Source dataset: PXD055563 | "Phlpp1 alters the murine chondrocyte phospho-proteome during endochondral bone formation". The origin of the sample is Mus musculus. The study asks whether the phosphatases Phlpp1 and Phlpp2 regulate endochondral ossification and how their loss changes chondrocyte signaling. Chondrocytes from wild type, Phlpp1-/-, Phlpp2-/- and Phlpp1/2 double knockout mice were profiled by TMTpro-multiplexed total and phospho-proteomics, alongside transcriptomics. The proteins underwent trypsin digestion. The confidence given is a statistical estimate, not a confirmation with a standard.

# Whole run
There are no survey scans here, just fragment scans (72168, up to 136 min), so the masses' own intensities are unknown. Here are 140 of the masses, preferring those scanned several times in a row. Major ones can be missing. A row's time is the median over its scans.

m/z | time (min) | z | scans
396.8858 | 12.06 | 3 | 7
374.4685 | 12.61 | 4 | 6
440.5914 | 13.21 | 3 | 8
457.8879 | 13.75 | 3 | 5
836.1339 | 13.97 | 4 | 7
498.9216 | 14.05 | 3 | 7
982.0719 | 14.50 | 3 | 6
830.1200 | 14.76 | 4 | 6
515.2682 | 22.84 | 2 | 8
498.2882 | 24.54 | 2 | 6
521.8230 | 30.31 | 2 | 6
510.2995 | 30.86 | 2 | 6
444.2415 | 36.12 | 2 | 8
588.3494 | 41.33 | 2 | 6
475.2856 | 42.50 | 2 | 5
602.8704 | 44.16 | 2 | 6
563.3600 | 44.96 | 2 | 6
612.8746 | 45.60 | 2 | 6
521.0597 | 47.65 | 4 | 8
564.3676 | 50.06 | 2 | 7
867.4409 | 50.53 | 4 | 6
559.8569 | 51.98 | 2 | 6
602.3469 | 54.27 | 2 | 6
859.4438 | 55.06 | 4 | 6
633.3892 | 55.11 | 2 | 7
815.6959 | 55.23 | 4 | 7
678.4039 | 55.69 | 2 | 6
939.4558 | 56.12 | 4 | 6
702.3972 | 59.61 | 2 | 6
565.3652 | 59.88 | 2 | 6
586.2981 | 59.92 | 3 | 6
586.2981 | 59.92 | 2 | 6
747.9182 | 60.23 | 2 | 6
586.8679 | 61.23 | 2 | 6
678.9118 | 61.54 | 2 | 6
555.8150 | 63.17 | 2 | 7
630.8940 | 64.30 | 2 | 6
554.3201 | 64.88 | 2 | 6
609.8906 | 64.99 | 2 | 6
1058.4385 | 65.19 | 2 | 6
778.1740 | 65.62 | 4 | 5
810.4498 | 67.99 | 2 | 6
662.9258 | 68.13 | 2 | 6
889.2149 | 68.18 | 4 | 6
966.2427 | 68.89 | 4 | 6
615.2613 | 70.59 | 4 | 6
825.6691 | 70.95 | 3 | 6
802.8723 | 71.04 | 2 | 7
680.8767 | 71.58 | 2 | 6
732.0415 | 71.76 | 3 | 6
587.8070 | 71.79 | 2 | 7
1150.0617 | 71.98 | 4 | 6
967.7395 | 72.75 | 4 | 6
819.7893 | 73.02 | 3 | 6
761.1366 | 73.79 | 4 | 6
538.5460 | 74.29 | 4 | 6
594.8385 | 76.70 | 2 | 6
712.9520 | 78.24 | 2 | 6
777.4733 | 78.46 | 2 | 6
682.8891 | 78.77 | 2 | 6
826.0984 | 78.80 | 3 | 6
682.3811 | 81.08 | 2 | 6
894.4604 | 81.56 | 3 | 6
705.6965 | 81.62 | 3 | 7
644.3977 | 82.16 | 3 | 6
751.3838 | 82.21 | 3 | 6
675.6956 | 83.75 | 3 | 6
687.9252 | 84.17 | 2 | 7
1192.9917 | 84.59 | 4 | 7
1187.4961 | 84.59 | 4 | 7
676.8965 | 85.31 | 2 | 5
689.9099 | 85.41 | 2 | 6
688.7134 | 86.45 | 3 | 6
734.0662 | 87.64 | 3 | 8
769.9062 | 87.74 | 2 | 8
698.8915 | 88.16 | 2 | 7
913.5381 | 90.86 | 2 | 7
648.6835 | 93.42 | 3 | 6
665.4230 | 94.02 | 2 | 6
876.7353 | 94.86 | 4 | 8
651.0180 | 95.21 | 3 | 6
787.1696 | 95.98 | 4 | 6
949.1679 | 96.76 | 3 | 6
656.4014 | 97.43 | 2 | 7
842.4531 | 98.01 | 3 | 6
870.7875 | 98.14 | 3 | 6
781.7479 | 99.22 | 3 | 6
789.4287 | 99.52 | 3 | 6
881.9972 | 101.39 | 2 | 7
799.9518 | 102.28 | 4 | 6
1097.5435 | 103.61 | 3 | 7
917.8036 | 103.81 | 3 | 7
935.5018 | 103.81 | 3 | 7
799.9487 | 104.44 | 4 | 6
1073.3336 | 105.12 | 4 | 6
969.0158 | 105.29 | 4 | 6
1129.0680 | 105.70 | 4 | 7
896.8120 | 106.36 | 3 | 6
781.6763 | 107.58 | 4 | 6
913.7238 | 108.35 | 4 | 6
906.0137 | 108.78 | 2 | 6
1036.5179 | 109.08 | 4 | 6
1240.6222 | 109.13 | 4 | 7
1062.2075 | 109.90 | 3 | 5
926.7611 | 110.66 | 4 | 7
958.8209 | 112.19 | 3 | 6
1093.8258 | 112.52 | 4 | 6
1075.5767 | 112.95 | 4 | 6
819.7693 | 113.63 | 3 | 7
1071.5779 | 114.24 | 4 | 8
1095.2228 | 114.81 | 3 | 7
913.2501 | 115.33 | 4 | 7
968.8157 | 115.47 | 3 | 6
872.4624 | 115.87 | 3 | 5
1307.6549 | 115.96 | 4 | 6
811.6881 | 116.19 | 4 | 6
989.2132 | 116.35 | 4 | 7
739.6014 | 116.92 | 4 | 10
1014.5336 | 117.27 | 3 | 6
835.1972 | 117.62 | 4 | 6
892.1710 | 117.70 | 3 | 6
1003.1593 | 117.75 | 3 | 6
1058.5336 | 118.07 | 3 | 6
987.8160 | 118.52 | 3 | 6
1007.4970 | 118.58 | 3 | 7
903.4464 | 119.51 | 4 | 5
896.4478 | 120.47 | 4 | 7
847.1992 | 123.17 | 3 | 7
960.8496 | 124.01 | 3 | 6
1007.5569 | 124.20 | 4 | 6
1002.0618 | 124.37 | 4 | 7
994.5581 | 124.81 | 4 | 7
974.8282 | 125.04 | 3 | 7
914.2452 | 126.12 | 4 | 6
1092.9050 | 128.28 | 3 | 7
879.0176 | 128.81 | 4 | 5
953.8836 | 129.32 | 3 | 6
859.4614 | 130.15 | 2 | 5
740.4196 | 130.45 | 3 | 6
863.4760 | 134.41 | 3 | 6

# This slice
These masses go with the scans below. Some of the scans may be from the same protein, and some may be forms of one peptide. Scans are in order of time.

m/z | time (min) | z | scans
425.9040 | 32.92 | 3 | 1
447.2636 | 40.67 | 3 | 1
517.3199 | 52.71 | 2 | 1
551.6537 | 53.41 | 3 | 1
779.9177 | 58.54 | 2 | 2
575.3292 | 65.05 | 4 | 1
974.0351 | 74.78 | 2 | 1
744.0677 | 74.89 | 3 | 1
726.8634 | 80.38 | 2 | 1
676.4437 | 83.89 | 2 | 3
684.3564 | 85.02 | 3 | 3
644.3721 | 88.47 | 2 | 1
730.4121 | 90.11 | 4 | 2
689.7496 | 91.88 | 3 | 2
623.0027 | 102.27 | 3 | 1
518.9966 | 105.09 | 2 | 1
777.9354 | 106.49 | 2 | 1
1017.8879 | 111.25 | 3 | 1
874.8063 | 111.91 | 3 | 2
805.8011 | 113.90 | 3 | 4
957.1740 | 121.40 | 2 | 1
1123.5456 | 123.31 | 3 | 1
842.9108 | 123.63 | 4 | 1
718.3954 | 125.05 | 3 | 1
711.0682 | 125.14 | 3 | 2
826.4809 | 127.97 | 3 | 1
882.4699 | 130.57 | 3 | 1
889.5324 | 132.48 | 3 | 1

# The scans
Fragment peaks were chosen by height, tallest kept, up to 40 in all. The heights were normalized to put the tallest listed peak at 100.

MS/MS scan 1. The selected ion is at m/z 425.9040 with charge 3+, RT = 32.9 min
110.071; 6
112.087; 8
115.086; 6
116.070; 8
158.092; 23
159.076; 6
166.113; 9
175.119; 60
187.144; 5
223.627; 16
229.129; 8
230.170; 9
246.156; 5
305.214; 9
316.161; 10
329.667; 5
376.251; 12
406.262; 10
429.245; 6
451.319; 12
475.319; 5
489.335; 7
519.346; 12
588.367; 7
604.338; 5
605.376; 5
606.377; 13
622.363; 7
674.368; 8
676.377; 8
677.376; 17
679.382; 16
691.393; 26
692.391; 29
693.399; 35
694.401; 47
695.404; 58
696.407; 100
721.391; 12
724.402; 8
Top hit: (+304.21)-ALEPDDRR, probable, 85% or other, unlikely, 15%
Explained peaks: 112.087 -> Imm-R-NH3, 158.092 -> y1-NH3, 166.113 -> y2++, 175.119 -> y1, 223.627 -> y3++, 305.214 -> cleaved tag, 329.667 -> y5++, 376.251 -> b1, 489.335 -> b2

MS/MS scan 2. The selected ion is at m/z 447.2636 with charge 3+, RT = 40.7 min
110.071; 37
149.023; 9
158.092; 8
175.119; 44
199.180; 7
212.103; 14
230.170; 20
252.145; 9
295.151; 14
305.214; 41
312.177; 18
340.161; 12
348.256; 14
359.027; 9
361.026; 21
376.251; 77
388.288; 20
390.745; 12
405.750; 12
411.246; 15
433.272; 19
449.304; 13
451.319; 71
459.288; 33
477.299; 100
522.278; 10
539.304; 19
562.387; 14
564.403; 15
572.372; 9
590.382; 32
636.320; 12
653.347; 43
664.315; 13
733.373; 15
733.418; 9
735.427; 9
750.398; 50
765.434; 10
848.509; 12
Top hit: (+304.21)-ATLPNQVHR, confident, 99%
Explained peaks: 110.071 -> Imm-H, 158.092 -> y1-NH3, 175.119 -> y1, 212.103 -> int(PN), 295.151 -> y2-NH3, 305.214 -> cleaved tag, 312.177 -> y2, 340.161 -> int(PNQ), 348.256 -> a1, 376.251 -> b1, 411.246 -> y3, 449.304 -> a2, 459.288 -> b2-H2O, 477.299 -> b2, 522.278 -> y4-NH3, 539.304 -> y4, 562.387 -> a3, 572.372 -> b3-H2O, 590.382 -> b3, 636.320 -> y5-NH3, 653.347 -> y5, 733.373 -> y6-NH3, 750.398 -> y6

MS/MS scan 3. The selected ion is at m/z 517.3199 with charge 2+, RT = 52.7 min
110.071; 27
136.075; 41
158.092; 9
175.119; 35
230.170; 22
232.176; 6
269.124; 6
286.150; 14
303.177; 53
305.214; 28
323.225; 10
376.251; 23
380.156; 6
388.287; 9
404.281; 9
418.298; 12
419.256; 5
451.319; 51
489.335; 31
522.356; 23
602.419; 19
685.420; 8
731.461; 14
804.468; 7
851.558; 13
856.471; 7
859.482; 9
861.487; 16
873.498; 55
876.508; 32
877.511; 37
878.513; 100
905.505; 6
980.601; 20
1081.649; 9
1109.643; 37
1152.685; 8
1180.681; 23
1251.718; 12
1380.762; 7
Top hit: (+304.21)-LALEAGR, probable, 95%
Explained peaks: 158.092 -> y1-NH3, 175.119 -> y1, 286.150 -> y3-NH3, 303.177 -> y3, 305.214 -> cleaved tag, 418.298 -> b1, 489.335 -> b2, 602.419 -> b3, 731.461 -> b4

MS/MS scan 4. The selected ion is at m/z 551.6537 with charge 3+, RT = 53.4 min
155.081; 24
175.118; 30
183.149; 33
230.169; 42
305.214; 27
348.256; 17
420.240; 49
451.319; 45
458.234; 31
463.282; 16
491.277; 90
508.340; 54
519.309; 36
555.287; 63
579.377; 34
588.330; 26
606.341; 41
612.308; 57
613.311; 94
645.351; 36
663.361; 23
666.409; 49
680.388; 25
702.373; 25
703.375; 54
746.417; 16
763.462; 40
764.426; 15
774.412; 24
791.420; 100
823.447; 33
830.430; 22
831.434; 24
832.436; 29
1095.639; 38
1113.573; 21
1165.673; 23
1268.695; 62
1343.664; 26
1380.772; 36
Top hit: (+304.21)-DVSGQVPSAGK(+304.21), confident, 99%
Explained peaks: 305.214 -> cleaved tag, 420.240 -> b1, 451.319 -> y1, 508.340 -> y2, 519.309 -> b2, 579.377 -> y3, 588.330 -> b3-H2O, 606.341 -> b3, 645.351 -> b4-H2O, 663.361 -> b4, 666.409 -> y4, 763.462 -> y5, 791.420 -> b5
Further peaks fit a co-eluting peptide: (+304.21)-GEPGGAGPIGPPGER, charge 3, m/z 551.30; its peaks: 175.118 -> y1, 458.234 -> y4, 491.277 -> b2, 555.287 -> y5, 612.308 -> y6, 702.373 -> b5, 830.430 -> b7

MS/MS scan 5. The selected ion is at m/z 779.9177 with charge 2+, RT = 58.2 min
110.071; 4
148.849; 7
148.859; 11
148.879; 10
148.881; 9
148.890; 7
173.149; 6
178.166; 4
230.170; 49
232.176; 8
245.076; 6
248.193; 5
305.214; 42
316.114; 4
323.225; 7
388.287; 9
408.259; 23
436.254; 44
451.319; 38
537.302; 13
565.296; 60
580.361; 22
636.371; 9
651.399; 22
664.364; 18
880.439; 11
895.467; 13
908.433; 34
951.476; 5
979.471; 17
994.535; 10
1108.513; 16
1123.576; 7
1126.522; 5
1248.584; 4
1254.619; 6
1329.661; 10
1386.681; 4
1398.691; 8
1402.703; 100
Top hit: (+304.21)-MEVDEAEK(+304.21), confident, 99%
Explained peaks: 245.076 -> int(DE), 305.214 -> cleaved tag, 316.114 -> int(DEA), 408.259 -> a1, 436.254 -> b1, 451.319 -> y1, 537.302 -> a2, 565.296 -> b2, 580.361 -> y2, 636.371 -> a3, 651.399 -> y3, 664.364 -> b3, 880.439 -> a5, 895.467 -> y5, 908.433 -> b5, 951.476 -> a6, 979.471 -> b6, 994.535 -> y6, 1108.513 -> b7, 1123.576 -> y7

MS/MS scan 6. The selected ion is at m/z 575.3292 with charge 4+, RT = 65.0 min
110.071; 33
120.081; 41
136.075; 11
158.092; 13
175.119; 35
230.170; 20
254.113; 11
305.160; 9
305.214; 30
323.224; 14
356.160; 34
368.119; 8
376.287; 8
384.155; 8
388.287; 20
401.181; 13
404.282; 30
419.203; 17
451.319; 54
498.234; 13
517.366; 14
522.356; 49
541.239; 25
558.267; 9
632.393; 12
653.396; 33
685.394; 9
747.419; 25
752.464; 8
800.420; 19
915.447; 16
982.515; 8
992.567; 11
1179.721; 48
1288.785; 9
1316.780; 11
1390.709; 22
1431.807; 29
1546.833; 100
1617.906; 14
Top hit: (+304.21)-VIN(+0.98)DK(+304.21)HDDVMAK(+304.21), confident, 99%
Explained peaks: 110.071 -> Imm-H, 305.214 -> cleaved tag, 368.119 -> int(HDD), 376.287 -> a1, 404.282 -> b1, 451.319 -> y1, 517.366 -> b2, 522.356 -> y2, 632.393 -> b3, 653.396 -> y3, 685.394 -> int(DK(+304.21)H), 747.419 -> b4, 752.464 -> y4, 800.420 -> int(N(+0.98)DK(+304.21)H), 982.515 -> y6, 1179.721 -> b5, 1288.785 -> a6, 1316.780 -> b6, 1431.807 -> b7, 1546.833 -> b8

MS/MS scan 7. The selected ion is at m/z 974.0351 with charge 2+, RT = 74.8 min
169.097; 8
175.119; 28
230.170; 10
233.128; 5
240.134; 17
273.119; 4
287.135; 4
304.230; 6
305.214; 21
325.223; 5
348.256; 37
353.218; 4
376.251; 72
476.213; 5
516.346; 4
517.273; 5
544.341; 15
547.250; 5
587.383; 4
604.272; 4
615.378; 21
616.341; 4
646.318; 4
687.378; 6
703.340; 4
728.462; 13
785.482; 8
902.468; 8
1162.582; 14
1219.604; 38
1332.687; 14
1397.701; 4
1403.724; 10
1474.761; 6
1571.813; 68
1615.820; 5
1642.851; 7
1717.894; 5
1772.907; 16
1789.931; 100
Top hit: (+304.21)-APAAIGPYSQAVQVDR, confident, 99%
Explained peaks: 169.097 -> int(PA), 175.119 -> y1, 240.134 -> int(PAA), 273.119 -> y2-NH3, 287.135 -> int(SQA), 305.214 -> cleaved tag, 348.256 -> a1, 353.218 -> int(PAAI), 376.251 -> b1, 476.213 -> int(PYSQ), 516.346 -> a3, 517.273 -> y4, 544.341 -> b3, 547.250 -> int(PYSQA), 587.383 -> a4, 615.378 -> b4, 616.341 -> y5, 646.318 -> int(PYSQAV), 687.378 -> y6, 728.462 -> b5, 785.482 -> b6, 902.468 -> y8, 1162.582 -> y10, 1219.604 -> y11, 1332.687 -> y12, 1403.724 -> y13, 1474.761 -> y14, 1571.813 -> y15

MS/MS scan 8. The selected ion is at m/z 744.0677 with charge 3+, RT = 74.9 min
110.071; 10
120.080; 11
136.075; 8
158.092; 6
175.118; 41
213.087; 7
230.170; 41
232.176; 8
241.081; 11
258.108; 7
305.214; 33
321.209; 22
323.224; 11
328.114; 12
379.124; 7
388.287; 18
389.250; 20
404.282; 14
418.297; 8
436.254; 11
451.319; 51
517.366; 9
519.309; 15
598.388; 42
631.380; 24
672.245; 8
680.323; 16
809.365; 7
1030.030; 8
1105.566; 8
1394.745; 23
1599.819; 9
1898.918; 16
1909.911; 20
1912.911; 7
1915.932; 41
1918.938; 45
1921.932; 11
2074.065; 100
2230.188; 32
Top hit: (+304.21)-MEDETQK(+304.21)ELETLR, confident, 99%
Explained peaks: 158.092 -> y1-NH3, 175.118 -> y1, 305.214 -> cleaved tag, 389.250 -> y3, 436.254 -> b1, 631.380 -> y5, 680.323 -> b3, 809.365 -> b4, 1599.819 -> b8, 2230.188 -> p

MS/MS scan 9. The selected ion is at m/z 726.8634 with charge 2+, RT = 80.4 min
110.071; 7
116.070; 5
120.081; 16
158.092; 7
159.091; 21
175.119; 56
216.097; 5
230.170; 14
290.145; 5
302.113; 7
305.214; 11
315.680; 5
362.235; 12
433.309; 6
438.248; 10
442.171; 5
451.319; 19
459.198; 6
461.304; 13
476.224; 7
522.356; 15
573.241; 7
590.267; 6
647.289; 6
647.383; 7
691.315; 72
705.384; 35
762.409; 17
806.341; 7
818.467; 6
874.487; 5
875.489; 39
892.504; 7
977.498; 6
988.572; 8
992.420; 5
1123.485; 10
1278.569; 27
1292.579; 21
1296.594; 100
Top hit: (+304.21)-GVWDTNWDR, confident, 99%
Explained peaks: 158.092 -> y1-NH3, 159.091 -> Imm-W, 175.119 -> y1, 216.097 -> int(TN), 290.145 -> y2, 302.113 -> int(WD), 305.214 -> cleaved tag, 362.235 -> b1, 433.309 -> a2, 459.198 -> y3-NH3, 461.304 -> b2, 476.224 -> y3, 573.241 -> y4-NH3, 590.267 -> y4, 647.383 -> b3, 691.315 -> y5, 762.409 -> b4, 806.341 -> y6, 977.498 -> b6, 992.420 -> y7
Further peaks fit a co-eluting peptide: (+304.21)-GAGTGGLGLAVEGPSEAK(+304.21), charge 3, m/z 727.08; its peaks: 451.319 -> y1, 522.356 -> y2, 705.384 -> b6, 818.467 -> b7, 875.489 -> b8, 892.504 -> y6, 988.572 -> b9

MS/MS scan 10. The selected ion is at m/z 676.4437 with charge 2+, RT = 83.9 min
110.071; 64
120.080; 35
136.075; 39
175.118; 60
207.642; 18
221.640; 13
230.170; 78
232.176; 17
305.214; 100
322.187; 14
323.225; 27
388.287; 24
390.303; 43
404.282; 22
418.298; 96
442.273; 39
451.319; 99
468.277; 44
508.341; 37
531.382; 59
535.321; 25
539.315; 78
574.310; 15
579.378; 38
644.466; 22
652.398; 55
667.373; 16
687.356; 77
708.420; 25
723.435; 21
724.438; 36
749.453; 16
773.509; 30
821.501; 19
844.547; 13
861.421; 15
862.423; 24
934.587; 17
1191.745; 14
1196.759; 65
Top hit: (+304.21)-ILIEAGK(+304.21), confident, 99%
Explained peaks: 305.214 -> cleaved tag, 390.303 -> a1, 418.298 -> b1, 451.319 -> y1, 508.341 -> y2, 531.382 -> b2, 579.378 -> y3, 644.466 -> b3, 708.420 -> y4, 773.509 -> b4, 821.501 -> y5, 844.547 -> b5, 934.587 -> y6
Further peaks fit a co-eluting peptide: (+304.21)-YAIAVNDLGTEYVHR, charge 3, m/z 675.70; its peaks: 175.118 -> y1, 539.315 -> b2, 574.310 -> y4, 652.398 -> b3, 723.435 -> b4, 861.421 -> y7

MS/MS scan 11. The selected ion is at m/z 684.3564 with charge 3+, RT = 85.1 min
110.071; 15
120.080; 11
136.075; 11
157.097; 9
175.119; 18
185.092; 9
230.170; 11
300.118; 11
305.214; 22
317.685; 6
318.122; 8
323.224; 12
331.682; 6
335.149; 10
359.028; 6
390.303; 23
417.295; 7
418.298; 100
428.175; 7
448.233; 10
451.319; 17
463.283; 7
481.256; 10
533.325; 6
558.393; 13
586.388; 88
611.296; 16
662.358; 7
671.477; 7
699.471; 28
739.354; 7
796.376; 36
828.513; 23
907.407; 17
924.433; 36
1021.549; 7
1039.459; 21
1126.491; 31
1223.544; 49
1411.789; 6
Top hit: (+304.21)-LPAIEPSDQGQYLC(+57.02)R, confident, 99%
Explained peaks: 136.075 -> Imm-Y, 157.097 -> int(PS-CO), 175.119 -> y1, 185.092 -> int(PS), 300.118 -> int(PSD), 305.214 -> cleaved tag, 318.122 -> y2-NH3, 335.149 -> y2, 390.303 -> a1, 418.298 -> b1, 428.175 -> int(PSDQ), 448.233 -> y3, 558.393 -> a3, 586.388 -> b3, 611.296 -> y4, 671.477 -> a4, 699.471 -> b4, 739.354 -> y5, 796.376 -> y6, 828.513 -> b5, 907.407 -> y7-NH3, 924.433 -> y7, 1039.459 -> y8, 1126.491 -> y9, 1223.544 -> y10

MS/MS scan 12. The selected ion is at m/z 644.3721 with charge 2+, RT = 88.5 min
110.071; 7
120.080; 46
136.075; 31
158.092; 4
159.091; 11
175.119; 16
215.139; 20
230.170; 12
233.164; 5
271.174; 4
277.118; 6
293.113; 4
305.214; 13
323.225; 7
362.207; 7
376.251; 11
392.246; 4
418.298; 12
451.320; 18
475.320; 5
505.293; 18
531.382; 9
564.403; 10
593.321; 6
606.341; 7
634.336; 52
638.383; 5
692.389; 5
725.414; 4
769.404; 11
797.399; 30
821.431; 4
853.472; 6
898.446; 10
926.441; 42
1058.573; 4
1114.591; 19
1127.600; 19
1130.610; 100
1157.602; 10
Top hit: (+304.21)-GLYSQFLR, confident, 98%
Explained peaks: 120.080 -> Imm-F, 136.075 -> Imm-Y, 158.092 -> y1-NH3, 175.119 -> y1, 271.174 -> y2-NH3, 305.214 -> cleaved tag, 475.320 -> b2, 638.383 -> b3, 725.414 -> b4, 853.472 -> b5

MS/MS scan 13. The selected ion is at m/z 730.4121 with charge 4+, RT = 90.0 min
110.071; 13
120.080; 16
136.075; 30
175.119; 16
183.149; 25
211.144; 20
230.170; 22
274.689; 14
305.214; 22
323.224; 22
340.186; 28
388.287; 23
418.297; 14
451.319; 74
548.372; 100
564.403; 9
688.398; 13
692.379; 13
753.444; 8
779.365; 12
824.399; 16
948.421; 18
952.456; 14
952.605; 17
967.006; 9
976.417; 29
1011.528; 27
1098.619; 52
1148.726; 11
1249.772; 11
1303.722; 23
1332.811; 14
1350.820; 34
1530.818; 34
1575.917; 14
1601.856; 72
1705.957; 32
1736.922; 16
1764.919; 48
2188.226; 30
Top hit: (+304.21)-SNC(+57.02)K(+304.21)PSTFAYPAPLEVPK(+304.21), probable, 90%
Explained peaks: 120.080 -> Imm-F, 136.075 -> Imm-Y, 183.149 -> int(PL-CO), 211.144 -> int(PL), 274.689 -> y2++, 305.214 -> cleaved tag, 340.186 -> int(PLE), 451.319 -> y1, 548.372 -> y2, 692.379 -> b7++, 967.006 -> b12++, 1098.619 -> b4, 1530.818 -> b8, 1601.856 -> b9, 1705.957 -> y13-H2O, 1736.922 -> a10, 1764.919 -> b10

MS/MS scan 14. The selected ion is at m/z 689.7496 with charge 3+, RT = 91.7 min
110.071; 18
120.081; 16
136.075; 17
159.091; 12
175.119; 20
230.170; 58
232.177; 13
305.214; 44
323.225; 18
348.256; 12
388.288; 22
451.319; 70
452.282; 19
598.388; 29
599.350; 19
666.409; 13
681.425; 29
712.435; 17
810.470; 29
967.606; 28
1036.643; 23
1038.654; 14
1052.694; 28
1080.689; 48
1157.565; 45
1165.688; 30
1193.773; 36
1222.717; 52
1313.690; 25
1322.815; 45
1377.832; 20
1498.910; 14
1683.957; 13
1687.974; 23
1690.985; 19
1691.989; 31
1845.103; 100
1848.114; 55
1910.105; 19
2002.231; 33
Top hit: (+304.21)-K(+304.21)ETLLEM(+15.99)FK(+304.21), confident, 99%
Explained peaks: 120.081 -> Imm-F, 305.214 -> cleaved tag, 451.319 -> y1, 598.388 -> y2, 681.425 -> y3-CH4SO, 810.470 -> y4-CH4SO, 967.606 -> b3, 1052.694 -> a4, 1080.689 -> b4, 1193.773 -> b5, 1313.690 -> y8-NH3, 1322.815 -> b6

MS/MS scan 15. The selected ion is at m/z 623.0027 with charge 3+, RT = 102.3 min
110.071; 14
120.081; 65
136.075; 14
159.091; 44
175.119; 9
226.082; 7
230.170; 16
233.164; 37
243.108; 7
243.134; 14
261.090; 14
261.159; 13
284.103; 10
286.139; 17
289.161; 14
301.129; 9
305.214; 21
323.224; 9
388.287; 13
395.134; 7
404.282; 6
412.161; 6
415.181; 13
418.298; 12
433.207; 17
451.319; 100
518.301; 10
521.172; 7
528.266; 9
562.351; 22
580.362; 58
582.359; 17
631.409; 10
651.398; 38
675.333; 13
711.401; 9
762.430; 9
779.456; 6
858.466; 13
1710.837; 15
Top hit: FLGDIEIWNQAEK(+304.21), confident, 99%
Explained peaks: 120.081 -> Imm-F, 159.091 -> Imm-W, 233.164 -> a2, 243.108 -> int(NQ), 243.134 -> int(IE), 261.159 -> b2, 286.139 -> int(LGD), 301.129 -> int(WN), 305.214 -> cleaved tag, 415.181 -> int(GDIE), 433.207 -> b4, 451.319 -> y1, 562.351 -> y2-H2O, 580.362 -> y2, 651.398 -> y3, 675.333 -> b6, 762.430 -> y4-NH3, 779.456 -> y4

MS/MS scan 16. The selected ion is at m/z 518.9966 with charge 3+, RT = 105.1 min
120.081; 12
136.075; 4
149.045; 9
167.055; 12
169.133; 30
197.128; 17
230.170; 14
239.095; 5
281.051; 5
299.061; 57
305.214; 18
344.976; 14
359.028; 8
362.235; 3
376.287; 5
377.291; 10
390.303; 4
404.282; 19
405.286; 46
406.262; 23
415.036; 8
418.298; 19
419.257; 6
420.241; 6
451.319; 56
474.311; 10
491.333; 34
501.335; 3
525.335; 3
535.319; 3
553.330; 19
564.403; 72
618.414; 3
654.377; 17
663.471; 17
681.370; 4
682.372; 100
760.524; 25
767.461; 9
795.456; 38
Top hit: (+304.21)-TFEIPVIK(+304.21), confident, 99%
Explained peaks: 120.081 -> Imm-F, 169.133 -> int(PV-CO), 197.128 -> int(PV), 305.214 -> cleaved tag, 406.262 -> b1, 451.319 -> y1, 525.335 -> a2, 535.319 -> b2-H2O, 553.330 -> b2, 564.403 -> y2, 654.377 -> a3, 663.471 -> y3, 682.372 -> b3, 760.524 -> y4, 767.461 -> a4, 795.456 -> b4

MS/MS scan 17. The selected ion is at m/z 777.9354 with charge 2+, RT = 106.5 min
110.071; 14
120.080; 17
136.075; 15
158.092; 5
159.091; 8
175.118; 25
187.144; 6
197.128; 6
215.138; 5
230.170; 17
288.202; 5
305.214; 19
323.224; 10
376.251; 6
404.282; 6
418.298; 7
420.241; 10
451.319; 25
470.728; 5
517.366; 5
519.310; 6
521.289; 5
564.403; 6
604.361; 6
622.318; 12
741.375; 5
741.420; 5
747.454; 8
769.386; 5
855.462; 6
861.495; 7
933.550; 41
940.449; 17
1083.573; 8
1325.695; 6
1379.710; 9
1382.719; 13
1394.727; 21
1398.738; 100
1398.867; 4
Top hit: (+304.21)-AMDFNGILTIR, confident, 99%
Explained peaks: 120.080 -> Imm-F, 158.092 -> y1-NH3, 175.118 -> y1, 288.202 -> y2, 305.214 -> cleaved tag, 376.251 -> b1, 622.318 -> b3, 769.386 -> b4, 933.550 -> y8, 940.449 -> b6

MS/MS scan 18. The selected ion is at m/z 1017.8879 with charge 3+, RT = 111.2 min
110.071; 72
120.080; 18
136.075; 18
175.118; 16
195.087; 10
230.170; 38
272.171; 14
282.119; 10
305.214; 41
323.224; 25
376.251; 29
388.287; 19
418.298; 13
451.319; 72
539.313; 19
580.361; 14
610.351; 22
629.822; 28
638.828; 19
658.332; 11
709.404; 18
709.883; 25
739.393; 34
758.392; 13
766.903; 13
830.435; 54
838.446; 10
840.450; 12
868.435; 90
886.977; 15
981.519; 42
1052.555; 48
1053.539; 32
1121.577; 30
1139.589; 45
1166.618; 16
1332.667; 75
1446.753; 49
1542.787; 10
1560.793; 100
Top hit: (+304.21)-AYAEELASHGLNVILISQEEEK(+304.21), confident, 99%
Explained peaks: 110.071 -> Imm-H, 136.075 -> Imm-Y, 195.087 -> int(HG), 282.119 -> int(SHG), 305.214 -> cleaved tag, 376.251 -> b1, 451.319 -> y1, 539.313 -> b2, 580.361 -> y2, 610.351 -> b3, 629.822 -> b9-H2O++, 638.828 -> b9++, 658.332 -> b10-H2O++, 709.404 -> y3, 739.393 -> b4, 830.435 -> b13++, 838.446 -> y4, 868.435 -> b5, 886.977 -> b14++, 981.519 -> b6, 1052.555 -> b7, 1053.539 -> y6, 1121.577 -> b8-H2O, 1139.589 -> b8, 1166.618 -> y7, 1446.753 -> b11, 1542.787 -> b12-H2O, 1560.793 -> b12

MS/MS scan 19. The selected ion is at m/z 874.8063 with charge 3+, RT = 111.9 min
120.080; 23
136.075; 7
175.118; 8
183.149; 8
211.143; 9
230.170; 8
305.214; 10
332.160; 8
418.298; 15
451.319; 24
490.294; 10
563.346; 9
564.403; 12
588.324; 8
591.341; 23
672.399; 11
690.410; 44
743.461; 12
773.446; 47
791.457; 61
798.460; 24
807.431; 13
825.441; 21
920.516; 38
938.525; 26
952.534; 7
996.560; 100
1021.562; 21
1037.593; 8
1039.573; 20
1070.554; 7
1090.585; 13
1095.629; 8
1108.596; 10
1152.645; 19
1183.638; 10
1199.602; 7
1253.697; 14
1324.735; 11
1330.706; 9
Top hit: (+304.21)-GQTVTFTC(+57.02)VATGVPTPIINWR, confident, 99%
Explained peaks: 120.080 -> Imm-F, 175.118 -> y1, 183.149 -> int(PI-CO), 211.143 -> int(PI), 305.214 -> cleaved tag, 490.294 -> b2, 563.346 -> a3, 588.324 -> y4, 591.341 -> b3, 672.399 -> b4-H2O, 690.410 -> b4, 773.446 -> b5-H2O, 791.457 -> b5, 798.460 -> y6, 920.516 -> b6-H2O, 938.525 -> b6, 996.560 -> y8, 1021.562 -> b7-H2O, 1039.573 -> b7, 1095.629 -> y9, 1152.645 -> y10, 1199.602 -> b8, 1253.697 -> y11, 1324.735 -> y12

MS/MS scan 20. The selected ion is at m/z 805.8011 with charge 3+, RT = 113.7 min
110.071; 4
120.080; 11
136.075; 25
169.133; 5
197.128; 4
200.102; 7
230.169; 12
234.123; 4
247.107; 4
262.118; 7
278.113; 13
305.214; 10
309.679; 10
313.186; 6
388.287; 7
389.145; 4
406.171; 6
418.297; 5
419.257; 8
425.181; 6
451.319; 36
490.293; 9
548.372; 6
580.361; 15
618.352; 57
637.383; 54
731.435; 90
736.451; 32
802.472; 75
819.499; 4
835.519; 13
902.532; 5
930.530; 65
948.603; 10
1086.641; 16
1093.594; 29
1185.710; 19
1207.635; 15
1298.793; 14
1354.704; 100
Top hit: (+304.21)-NAQLAQYNFILVVGEK(+304.21), confident, 99%
Explained peaks: 120.080 -> Imm-F, 136.075 -> Imm-Y, 200.102 -> int(AQ), 234.123 -> int(NF-CO), 262.118 -> int(NF), 278.113 -> int(YN), 305.214 -> cleaved tag, 313.186 -> int(AQL), 406.171 -> int(QYN), 419.257 -> b1, 425.181 -> int(YNF), 451.319 -> y1, 490.293 -> b2, 580.361 -> y2, 618.352 -> b3, 637.383 -> y3, 731.435 -> b4, 736.451 -> y4, 802.472 -> b5, 835.519 -> y5, 902.532 -> a6, 930.530 -> b6, 948.603 -> y6, 1093.594 -> b7, 1207.635 -> b8, 1354.704 -> b9

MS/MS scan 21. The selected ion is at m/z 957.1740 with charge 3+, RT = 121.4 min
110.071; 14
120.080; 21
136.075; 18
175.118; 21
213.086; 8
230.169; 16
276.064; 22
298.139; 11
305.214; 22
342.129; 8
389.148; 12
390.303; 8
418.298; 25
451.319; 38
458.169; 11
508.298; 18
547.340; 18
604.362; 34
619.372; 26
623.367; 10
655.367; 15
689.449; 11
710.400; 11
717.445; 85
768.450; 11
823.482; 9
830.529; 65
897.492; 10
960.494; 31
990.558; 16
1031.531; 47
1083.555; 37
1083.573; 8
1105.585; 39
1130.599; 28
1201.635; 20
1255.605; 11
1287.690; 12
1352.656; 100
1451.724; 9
Top hit: (+304.21)-IEGLLC(+57.02)DVTLVPGDGEEIFPVHR, confident, 99%
Explained peaks: 110.071 -> Imm-H, 120.080 -> Imm-F, 175.118 -> y1, 276.064 -> int(C(+57.02)D), 305.214 -> cleaved tag, 389.148 -> int(LC(+57.02)D), 390.303 -> a1, 418.298 -> b1, 508.298 -> y4, 547.340 -> b2, 604.362 -> b3, 655.367 -> y5, 689.449 -> a4, 717.445 -> b4, 768.450 -> y6, 830.529 -> b5, 897.492 -> y7, 990.558 -> b6, 1083.555 -> y9, 1105.585 -> b7, 1255.605 -> y11, 1287.690 -> b9-H2O, 1352.656 -> y12, 1451.724 -> y13

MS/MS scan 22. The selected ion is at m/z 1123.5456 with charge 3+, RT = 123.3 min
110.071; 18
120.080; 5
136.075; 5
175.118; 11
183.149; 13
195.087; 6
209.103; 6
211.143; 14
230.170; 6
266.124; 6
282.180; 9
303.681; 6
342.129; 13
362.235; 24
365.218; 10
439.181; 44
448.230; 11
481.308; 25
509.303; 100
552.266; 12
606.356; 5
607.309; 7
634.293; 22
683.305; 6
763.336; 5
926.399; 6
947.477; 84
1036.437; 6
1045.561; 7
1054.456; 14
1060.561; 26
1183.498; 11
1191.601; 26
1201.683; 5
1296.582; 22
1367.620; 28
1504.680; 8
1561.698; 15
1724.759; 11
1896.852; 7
Top hit: (+304.21)-GFPPEDLMPLATAYGHALEQYEGESWR, confident, 99%
Explained peaks: 110.071 -> Imm-H, 120.080 -> Imm-F, 136.075 -> Imm-Y, 175.118 -> y1, 183.149 -> int(PL-CO), 195.087 -> int(GH), 209.103 -> int(HA), 211.143 -> int(PL), 266.124 -> int(GHA), 282.180 -> int(PLA), 342.129 -> int(PED), 362.235 -> b1, 439.181 -> int(PPED), 448.230 -> y3, 481.308 -> a2, 509.303 -> b2, 552.266 -> int(PPEDL), 606.356 -> b3, 634.293 -> y5, 683.305 -> int(PPEDLM), 763.336 -> y6, 926.399 -> y7, 947.477 -> b6, 1036.437 -> y8-H2O, 1054.456 -> y8, 1060.561 -> b7, 1183.498 -> y9, 1191.601 -> b8, 1296.582 -> y10, 1367.620 -> y11, 1504.680 -> y12, 1561.698 -> y13, 1724.759 -> y14, 1896.852 -> y16

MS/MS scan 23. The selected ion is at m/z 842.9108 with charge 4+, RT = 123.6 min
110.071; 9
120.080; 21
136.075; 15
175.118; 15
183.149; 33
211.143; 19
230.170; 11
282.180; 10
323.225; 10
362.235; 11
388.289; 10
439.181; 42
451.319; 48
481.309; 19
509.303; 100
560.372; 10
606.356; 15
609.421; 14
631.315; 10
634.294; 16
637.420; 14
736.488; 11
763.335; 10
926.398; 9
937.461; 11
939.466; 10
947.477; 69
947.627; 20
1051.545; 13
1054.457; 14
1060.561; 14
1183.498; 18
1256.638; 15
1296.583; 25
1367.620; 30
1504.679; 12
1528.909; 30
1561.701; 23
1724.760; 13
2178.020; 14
Same neutral mass as scan 22, at another charge and at about the same time. The peaks in common include that scan's y7, y8, y9, y10, y11, y12, y13 and y14.
Top hit: (+304.21)-GFPPEDLMPLATAYGHALEQYEGESWR, confident, 99%
Explained peaks: 110.071 -> Imm-H, 120.080 -> Imm-F, 136.075 -> Imm-Y, 175.118 -> y1, 183.149 -> int(PL-CO), 211.143 -> int(PL), 282.180 -> int(PLA), 362.235 -> b1, 439.181 -> int(PPED), 481.309 -> a2, 509.303 -> b2, 606.356 -> b3, 634.294 -> y5, 763.335 -> y6, 926.398 -> y7, 947.477 -> b6, 1054.457 -> y8, 1060.561 -> b7, 1183.498 -> y9, 1296.583 -> y10, 1367.620 -> y11, 1504.679 -> y12, 1561.701 -> y13, 1724.760 -> y14, 2178.020 -> y19

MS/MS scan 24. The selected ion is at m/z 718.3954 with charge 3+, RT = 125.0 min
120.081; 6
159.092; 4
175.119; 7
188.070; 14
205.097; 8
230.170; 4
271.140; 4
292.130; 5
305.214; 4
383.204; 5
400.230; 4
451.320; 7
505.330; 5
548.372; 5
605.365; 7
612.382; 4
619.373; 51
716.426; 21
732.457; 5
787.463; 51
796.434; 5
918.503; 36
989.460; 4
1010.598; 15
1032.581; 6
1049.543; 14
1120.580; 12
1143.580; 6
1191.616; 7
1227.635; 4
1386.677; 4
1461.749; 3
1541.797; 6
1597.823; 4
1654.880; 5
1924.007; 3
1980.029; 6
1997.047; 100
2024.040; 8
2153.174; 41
Top hit: (+304.21)-GMVFGIPDGVLELVPQR plus a sodium ion in place of a proton (+21.982 Da), site not determined, possible, 40% or other, possible, 60%
Explained peaks: 120.081 -> Imm-F, 175.119 -> y1, 305.214 -> cleaved tag, 383.204 -> y3-NH3, 400.230 -> y3, 612.382 -> y5, 796.434 -> b5, 1010.598 -> y9, 1143.580 -> b8, 1227.635 -> y11-NH3, 1541.797 -> b12, 1654.880 -> b13, 2153.174 -> p

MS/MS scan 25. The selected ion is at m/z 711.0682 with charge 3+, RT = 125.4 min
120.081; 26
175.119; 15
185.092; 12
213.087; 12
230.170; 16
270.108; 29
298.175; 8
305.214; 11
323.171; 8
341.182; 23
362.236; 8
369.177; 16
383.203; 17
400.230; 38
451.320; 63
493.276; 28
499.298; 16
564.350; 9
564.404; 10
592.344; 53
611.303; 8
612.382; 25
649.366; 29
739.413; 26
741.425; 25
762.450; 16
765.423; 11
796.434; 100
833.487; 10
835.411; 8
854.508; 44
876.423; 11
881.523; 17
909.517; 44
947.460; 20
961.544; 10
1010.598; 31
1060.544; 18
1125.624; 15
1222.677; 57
Top hit: (+304.21)-GMVFGIPDGVLELVPQR, confident, 99%
Explained peaks: 120.081 -> Imm-F, 175.119 -> y1, 185.092 -> int(PD-CO), 213.087 -> int(PD), 270.108 -> int(PDG), 305.214 -> cleaved tag, 362.236 -> b1, 369.177 -> int(PDGV), 383.203 -> y3-NH3, 400.230 -> y3, 493.276 -> b2, 499.298 -> y4, 564.350 -> a3, 592.344 -> b3, 611.303 -> int(PDGVLE), 612.382 -> y5, 739.413 -> b4, 741.425 -> y6, 796.434 -> b5, 854.508 -> y7, 881.523 -> a6, 909.517 -> b6, 1010.598 -> y9, 1125.624 -> y10, 1222.677 -> y11
Further peaks fit a co-eluting peptide: (+304.21)-MVGGIAQIIAAQEEMLR, charge 3, m/z 712.06; its peaks: 649.366 -> b4, 762.450 -> b5, 833.487 -> b6, 876.423 -> y7, 947.460 -> y8, 961.544 -> b7, 1060.544 -> y9

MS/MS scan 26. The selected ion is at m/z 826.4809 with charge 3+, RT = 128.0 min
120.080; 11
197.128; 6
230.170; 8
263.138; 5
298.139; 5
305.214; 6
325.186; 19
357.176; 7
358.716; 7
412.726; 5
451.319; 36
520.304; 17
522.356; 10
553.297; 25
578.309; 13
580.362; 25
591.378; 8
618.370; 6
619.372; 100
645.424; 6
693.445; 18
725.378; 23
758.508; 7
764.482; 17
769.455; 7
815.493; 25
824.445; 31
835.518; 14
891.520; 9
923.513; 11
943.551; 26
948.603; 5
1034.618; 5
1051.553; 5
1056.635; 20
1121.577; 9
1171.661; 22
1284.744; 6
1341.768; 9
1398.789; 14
Top hit: (+304.21)-SQVPVQLDLGGMLAALEK(+304.21), confident, 99%
Explained peaks: 197.128 -> int(VP), 305.214 -> cleaved tag, 325.186 -> int(QVP), 357.176 -> int(QLD), 451.319 -> y1, 520.304 -> b2, 553.297 -> int(PVQLD), 580.362 -> y2, 591.378 -> a3, 619.372 -> b3, 693.445 -> y3, 764.482 -> y4, 815.493 -> b5, 835.518 -> y5, 943.551 -> b6, 948.603 -> y6, 1056.635 -> b7, 1171.661 -> b8, 1284.744 -> b9, 1341.768 -> b10, 1398.789 -> b11
Further peaks fit a co-eluting peptide: (+304.21)-SADFVVESIGSEVGTLGFAIEGPSQAK(+304.21), charge 4, m/z 826.70; its peaks: 522.356 -> y2, 578.309 -> b3, 725.378 -> b4, 824.445 -> b5, 891.520 -> y6, 923.513 -> b6

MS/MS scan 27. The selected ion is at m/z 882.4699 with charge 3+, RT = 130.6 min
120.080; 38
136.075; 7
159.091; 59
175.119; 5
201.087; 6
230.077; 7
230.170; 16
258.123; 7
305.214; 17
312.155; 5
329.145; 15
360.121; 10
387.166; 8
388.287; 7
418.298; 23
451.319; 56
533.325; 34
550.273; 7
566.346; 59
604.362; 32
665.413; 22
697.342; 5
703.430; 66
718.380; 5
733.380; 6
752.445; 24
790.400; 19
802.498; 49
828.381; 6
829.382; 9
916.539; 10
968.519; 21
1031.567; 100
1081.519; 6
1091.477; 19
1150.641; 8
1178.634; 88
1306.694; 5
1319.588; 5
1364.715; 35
Top hit: (+304.21)-LN(+0.98)AVVNDFWAEISESVDK(+304.21), confident, 99%
Explained peaks: 120.080 -> Imm-F, 159.091 -> Imm-W, 201.087 -> int(AE), 230.077 -> int(ND), 258.123 -> int(WA), 305.214 -> cleaved tag, 329.145 -> int(VND), 387.166 -> int(WAE), 418.298 -> b1, 451.319 -> y1, 533.325 -> b2, 566.346 -> y2, 604.362 -> b3, 665.413 -> y3, 703.430 -> b4, 752.445 -> y4, 802.498 -> b5, 916.539 -> b6, 968.519 -> y6, 1031.567 -> b7, 1150.641 -> a8, 1178.634 -> b8, 1364.715 -> b9

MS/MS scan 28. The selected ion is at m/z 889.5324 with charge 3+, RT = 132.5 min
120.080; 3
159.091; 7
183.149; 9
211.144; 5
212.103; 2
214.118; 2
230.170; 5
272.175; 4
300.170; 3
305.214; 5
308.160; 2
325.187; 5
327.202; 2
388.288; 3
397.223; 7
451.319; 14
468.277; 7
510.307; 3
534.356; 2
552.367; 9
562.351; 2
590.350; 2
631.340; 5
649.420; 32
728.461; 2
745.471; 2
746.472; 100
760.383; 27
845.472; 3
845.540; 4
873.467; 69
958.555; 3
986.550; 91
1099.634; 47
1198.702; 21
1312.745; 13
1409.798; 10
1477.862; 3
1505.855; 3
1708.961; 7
Top hit: (+304.21)-YYELLIVNPIWLVPPTK(+304.21), confident, 99%
Explained peaks: 159.091 -> Imm-W, 183.149 -> int(PI-CO), 211.144 -> int(PI), 212.103 -> int(NP), 214.118 -> int(VN), 272.175 -> int(IW-CO), 300.170 -> int(IW), 305.214 -> cleaved tag, 325.187 -> int(NPI), 327.202 -> int(IVN), 397.223 -> int(PIW), 451.319 -> y1, 468.277 -> b1, 510.307 -> int(PIWL), 534.356 -> y2-H2O, 552.367 -> y2, 631.340 -> b2, 649.420 -> y3, 728.461 -> y4-H2O, 746.472 -> y4, 760.383 -> b3, 845.472 -> a4, 845.540 -> y5, 873.467 -> b4, 958.555 -> a5, 986.550 -> b5, 1099.634 -> b6, 1198.702 -> b7, 1312.745 -> b8, 1409.798 -> b9, 1505.855 -> b10-NH3, 1708.961 -> b11

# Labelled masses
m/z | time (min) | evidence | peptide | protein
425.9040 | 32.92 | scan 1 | (+304.21)-ALEPDDRR | Clcc1
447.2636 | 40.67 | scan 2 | (+304.21)-ATLPNQVHR | Septin5 (or a close relative)
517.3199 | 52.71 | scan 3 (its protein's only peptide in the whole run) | (+304.21)-LALEAGR | Lca5 (rests on one peptide)
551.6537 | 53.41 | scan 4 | (+304.21)-DVSGQVPSAGK(+304.21) | Clcc1
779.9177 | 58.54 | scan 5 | (+304.21)-MEVDEAEK(+304.21) | Psmd1
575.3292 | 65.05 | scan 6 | (+304.21)-VIN(+0.98)DK(+304.21)HDDVMAK(+304.21) | Psmd1
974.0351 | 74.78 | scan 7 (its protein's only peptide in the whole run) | (+304.21)-APAAIGPYSQAVQVDR | Rida (rests on one peptide)
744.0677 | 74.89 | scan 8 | (+304.21)-MEDETQK(+304.21)ELETLR | a variant or close relative of Pitpnb
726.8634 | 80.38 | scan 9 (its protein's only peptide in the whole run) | (+304.21)-GVWDTNWDR | Pgam5 (rests on one peptide)
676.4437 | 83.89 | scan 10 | (+304.21)-ILIEAGK(+304.21) | Clcc1
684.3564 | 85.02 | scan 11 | (+304.21)-LPAIEPSDQGQYLC(+57.02)R | Hspg2
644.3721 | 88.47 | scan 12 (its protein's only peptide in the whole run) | (+304.21)-GLYSQFLR | Tbc1d13 (rests on one peptide)
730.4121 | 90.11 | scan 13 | (+304.21)-SNC(+57.02)K(+304.21)PSTFAYPAPLEVPK(+304.21) | Psmd1
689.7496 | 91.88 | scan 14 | (+304.21)-K(+304.21)ETLLEM(+15.99)FK(+304.21) | Tars1
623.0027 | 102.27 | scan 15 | FLGDIEIWNQAEK(+304.21) | Tars1
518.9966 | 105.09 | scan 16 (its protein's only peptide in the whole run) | (+304.21)-TFEIPVIK(+304.21) | Rigi (rests on one peptide)
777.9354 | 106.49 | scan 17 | (+304.21)-AMDFNGILTIR | Hspg2
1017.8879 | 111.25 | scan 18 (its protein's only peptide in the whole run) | (+304.21)-AYAEELASHGLNVILISQEEEK(+304.21) | Hsdl1 (rests on one peptide)
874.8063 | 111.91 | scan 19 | (+304.21)-GQTVTFTC(+57.02)VATGVPTPIINWR | Hspg2
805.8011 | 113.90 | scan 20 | (+304.21)-NAQLAQYNFILVVGEK(+304.21) | Tars1 (or a close relative)
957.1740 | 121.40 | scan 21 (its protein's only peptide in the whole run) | (+304.21)-IEGLLC(+57.02)DVTLVPGDGEEIFPVHR | Klhl9 (rests on one peptide)
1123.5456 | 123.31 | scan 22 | (+304.21)-GFPPEDLMPLATAYGHALEQYEGESWR | P3h4
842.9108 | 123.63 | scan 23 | (+304.21)-GFPPEDLMPLATAYGHALEQYEGESWR | P3h4
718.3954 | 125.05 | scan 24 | (+304.21)-GMVFGIPDGVLELVPQR with a sodium ion in place of a proton (+21.982 Da) (unlocalised) (only a guess) | Hspg2, if the peptide is right
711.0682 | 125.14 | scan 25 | (+304.21)-GMVFGIPDGVLELVPQR | Hspg2
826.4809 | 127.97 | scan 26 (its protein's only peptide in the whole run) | (+304.21)-SQVPVQLDLGGMLAALEK(+304.21) | Secisbp2 (rests on one peptide)
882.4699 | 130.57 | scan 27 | (+304.21)-LN(+0.98)AVVNDFWAEISESVDK(+304.21) | Psmd1
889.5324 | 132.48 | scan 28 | (+304.21)-YYELLIVNPIWLVPPTK(+304.21) | Clcc1

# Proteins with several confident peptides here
- Scans 1, 4, 10 and 28: 4 peptides of Chloride channel CLIC-like protein 1 (Clcc1, Q99LI2). These scans cover residues 104-110, 282-298, 373-380 and 486-496 of its 539 residues.
- Scans 5, 6, 13 and 27: 4 peptides of 26S proteasome non-ATPase regulatory subunit 1 (Psmd1, Q3TXS7). These scans cover residues 27-44, 716-727, 804-821 and 854-861 of its 953 residues.
- Scans 11, 17, 19 and 25: 4 peptides of Basement membrane-specific heparan sulfate proteoglycan core protein (Hspg2, Q05793). These scans cover residues 421-441, 486-502, 1817-1827 and 1919-1933 of its 3707 residues. Scan 24 may belong here too.
- Scans 14, 15 and 20: 3 peptides of Threonine--tRNA ligase 1, cytoplasmic (Tars1, Q9D0R2). These scans cover residues 222-230, 504-516 and 663-678 of its 722 residues. 1 of the peptides could also come from a close relative.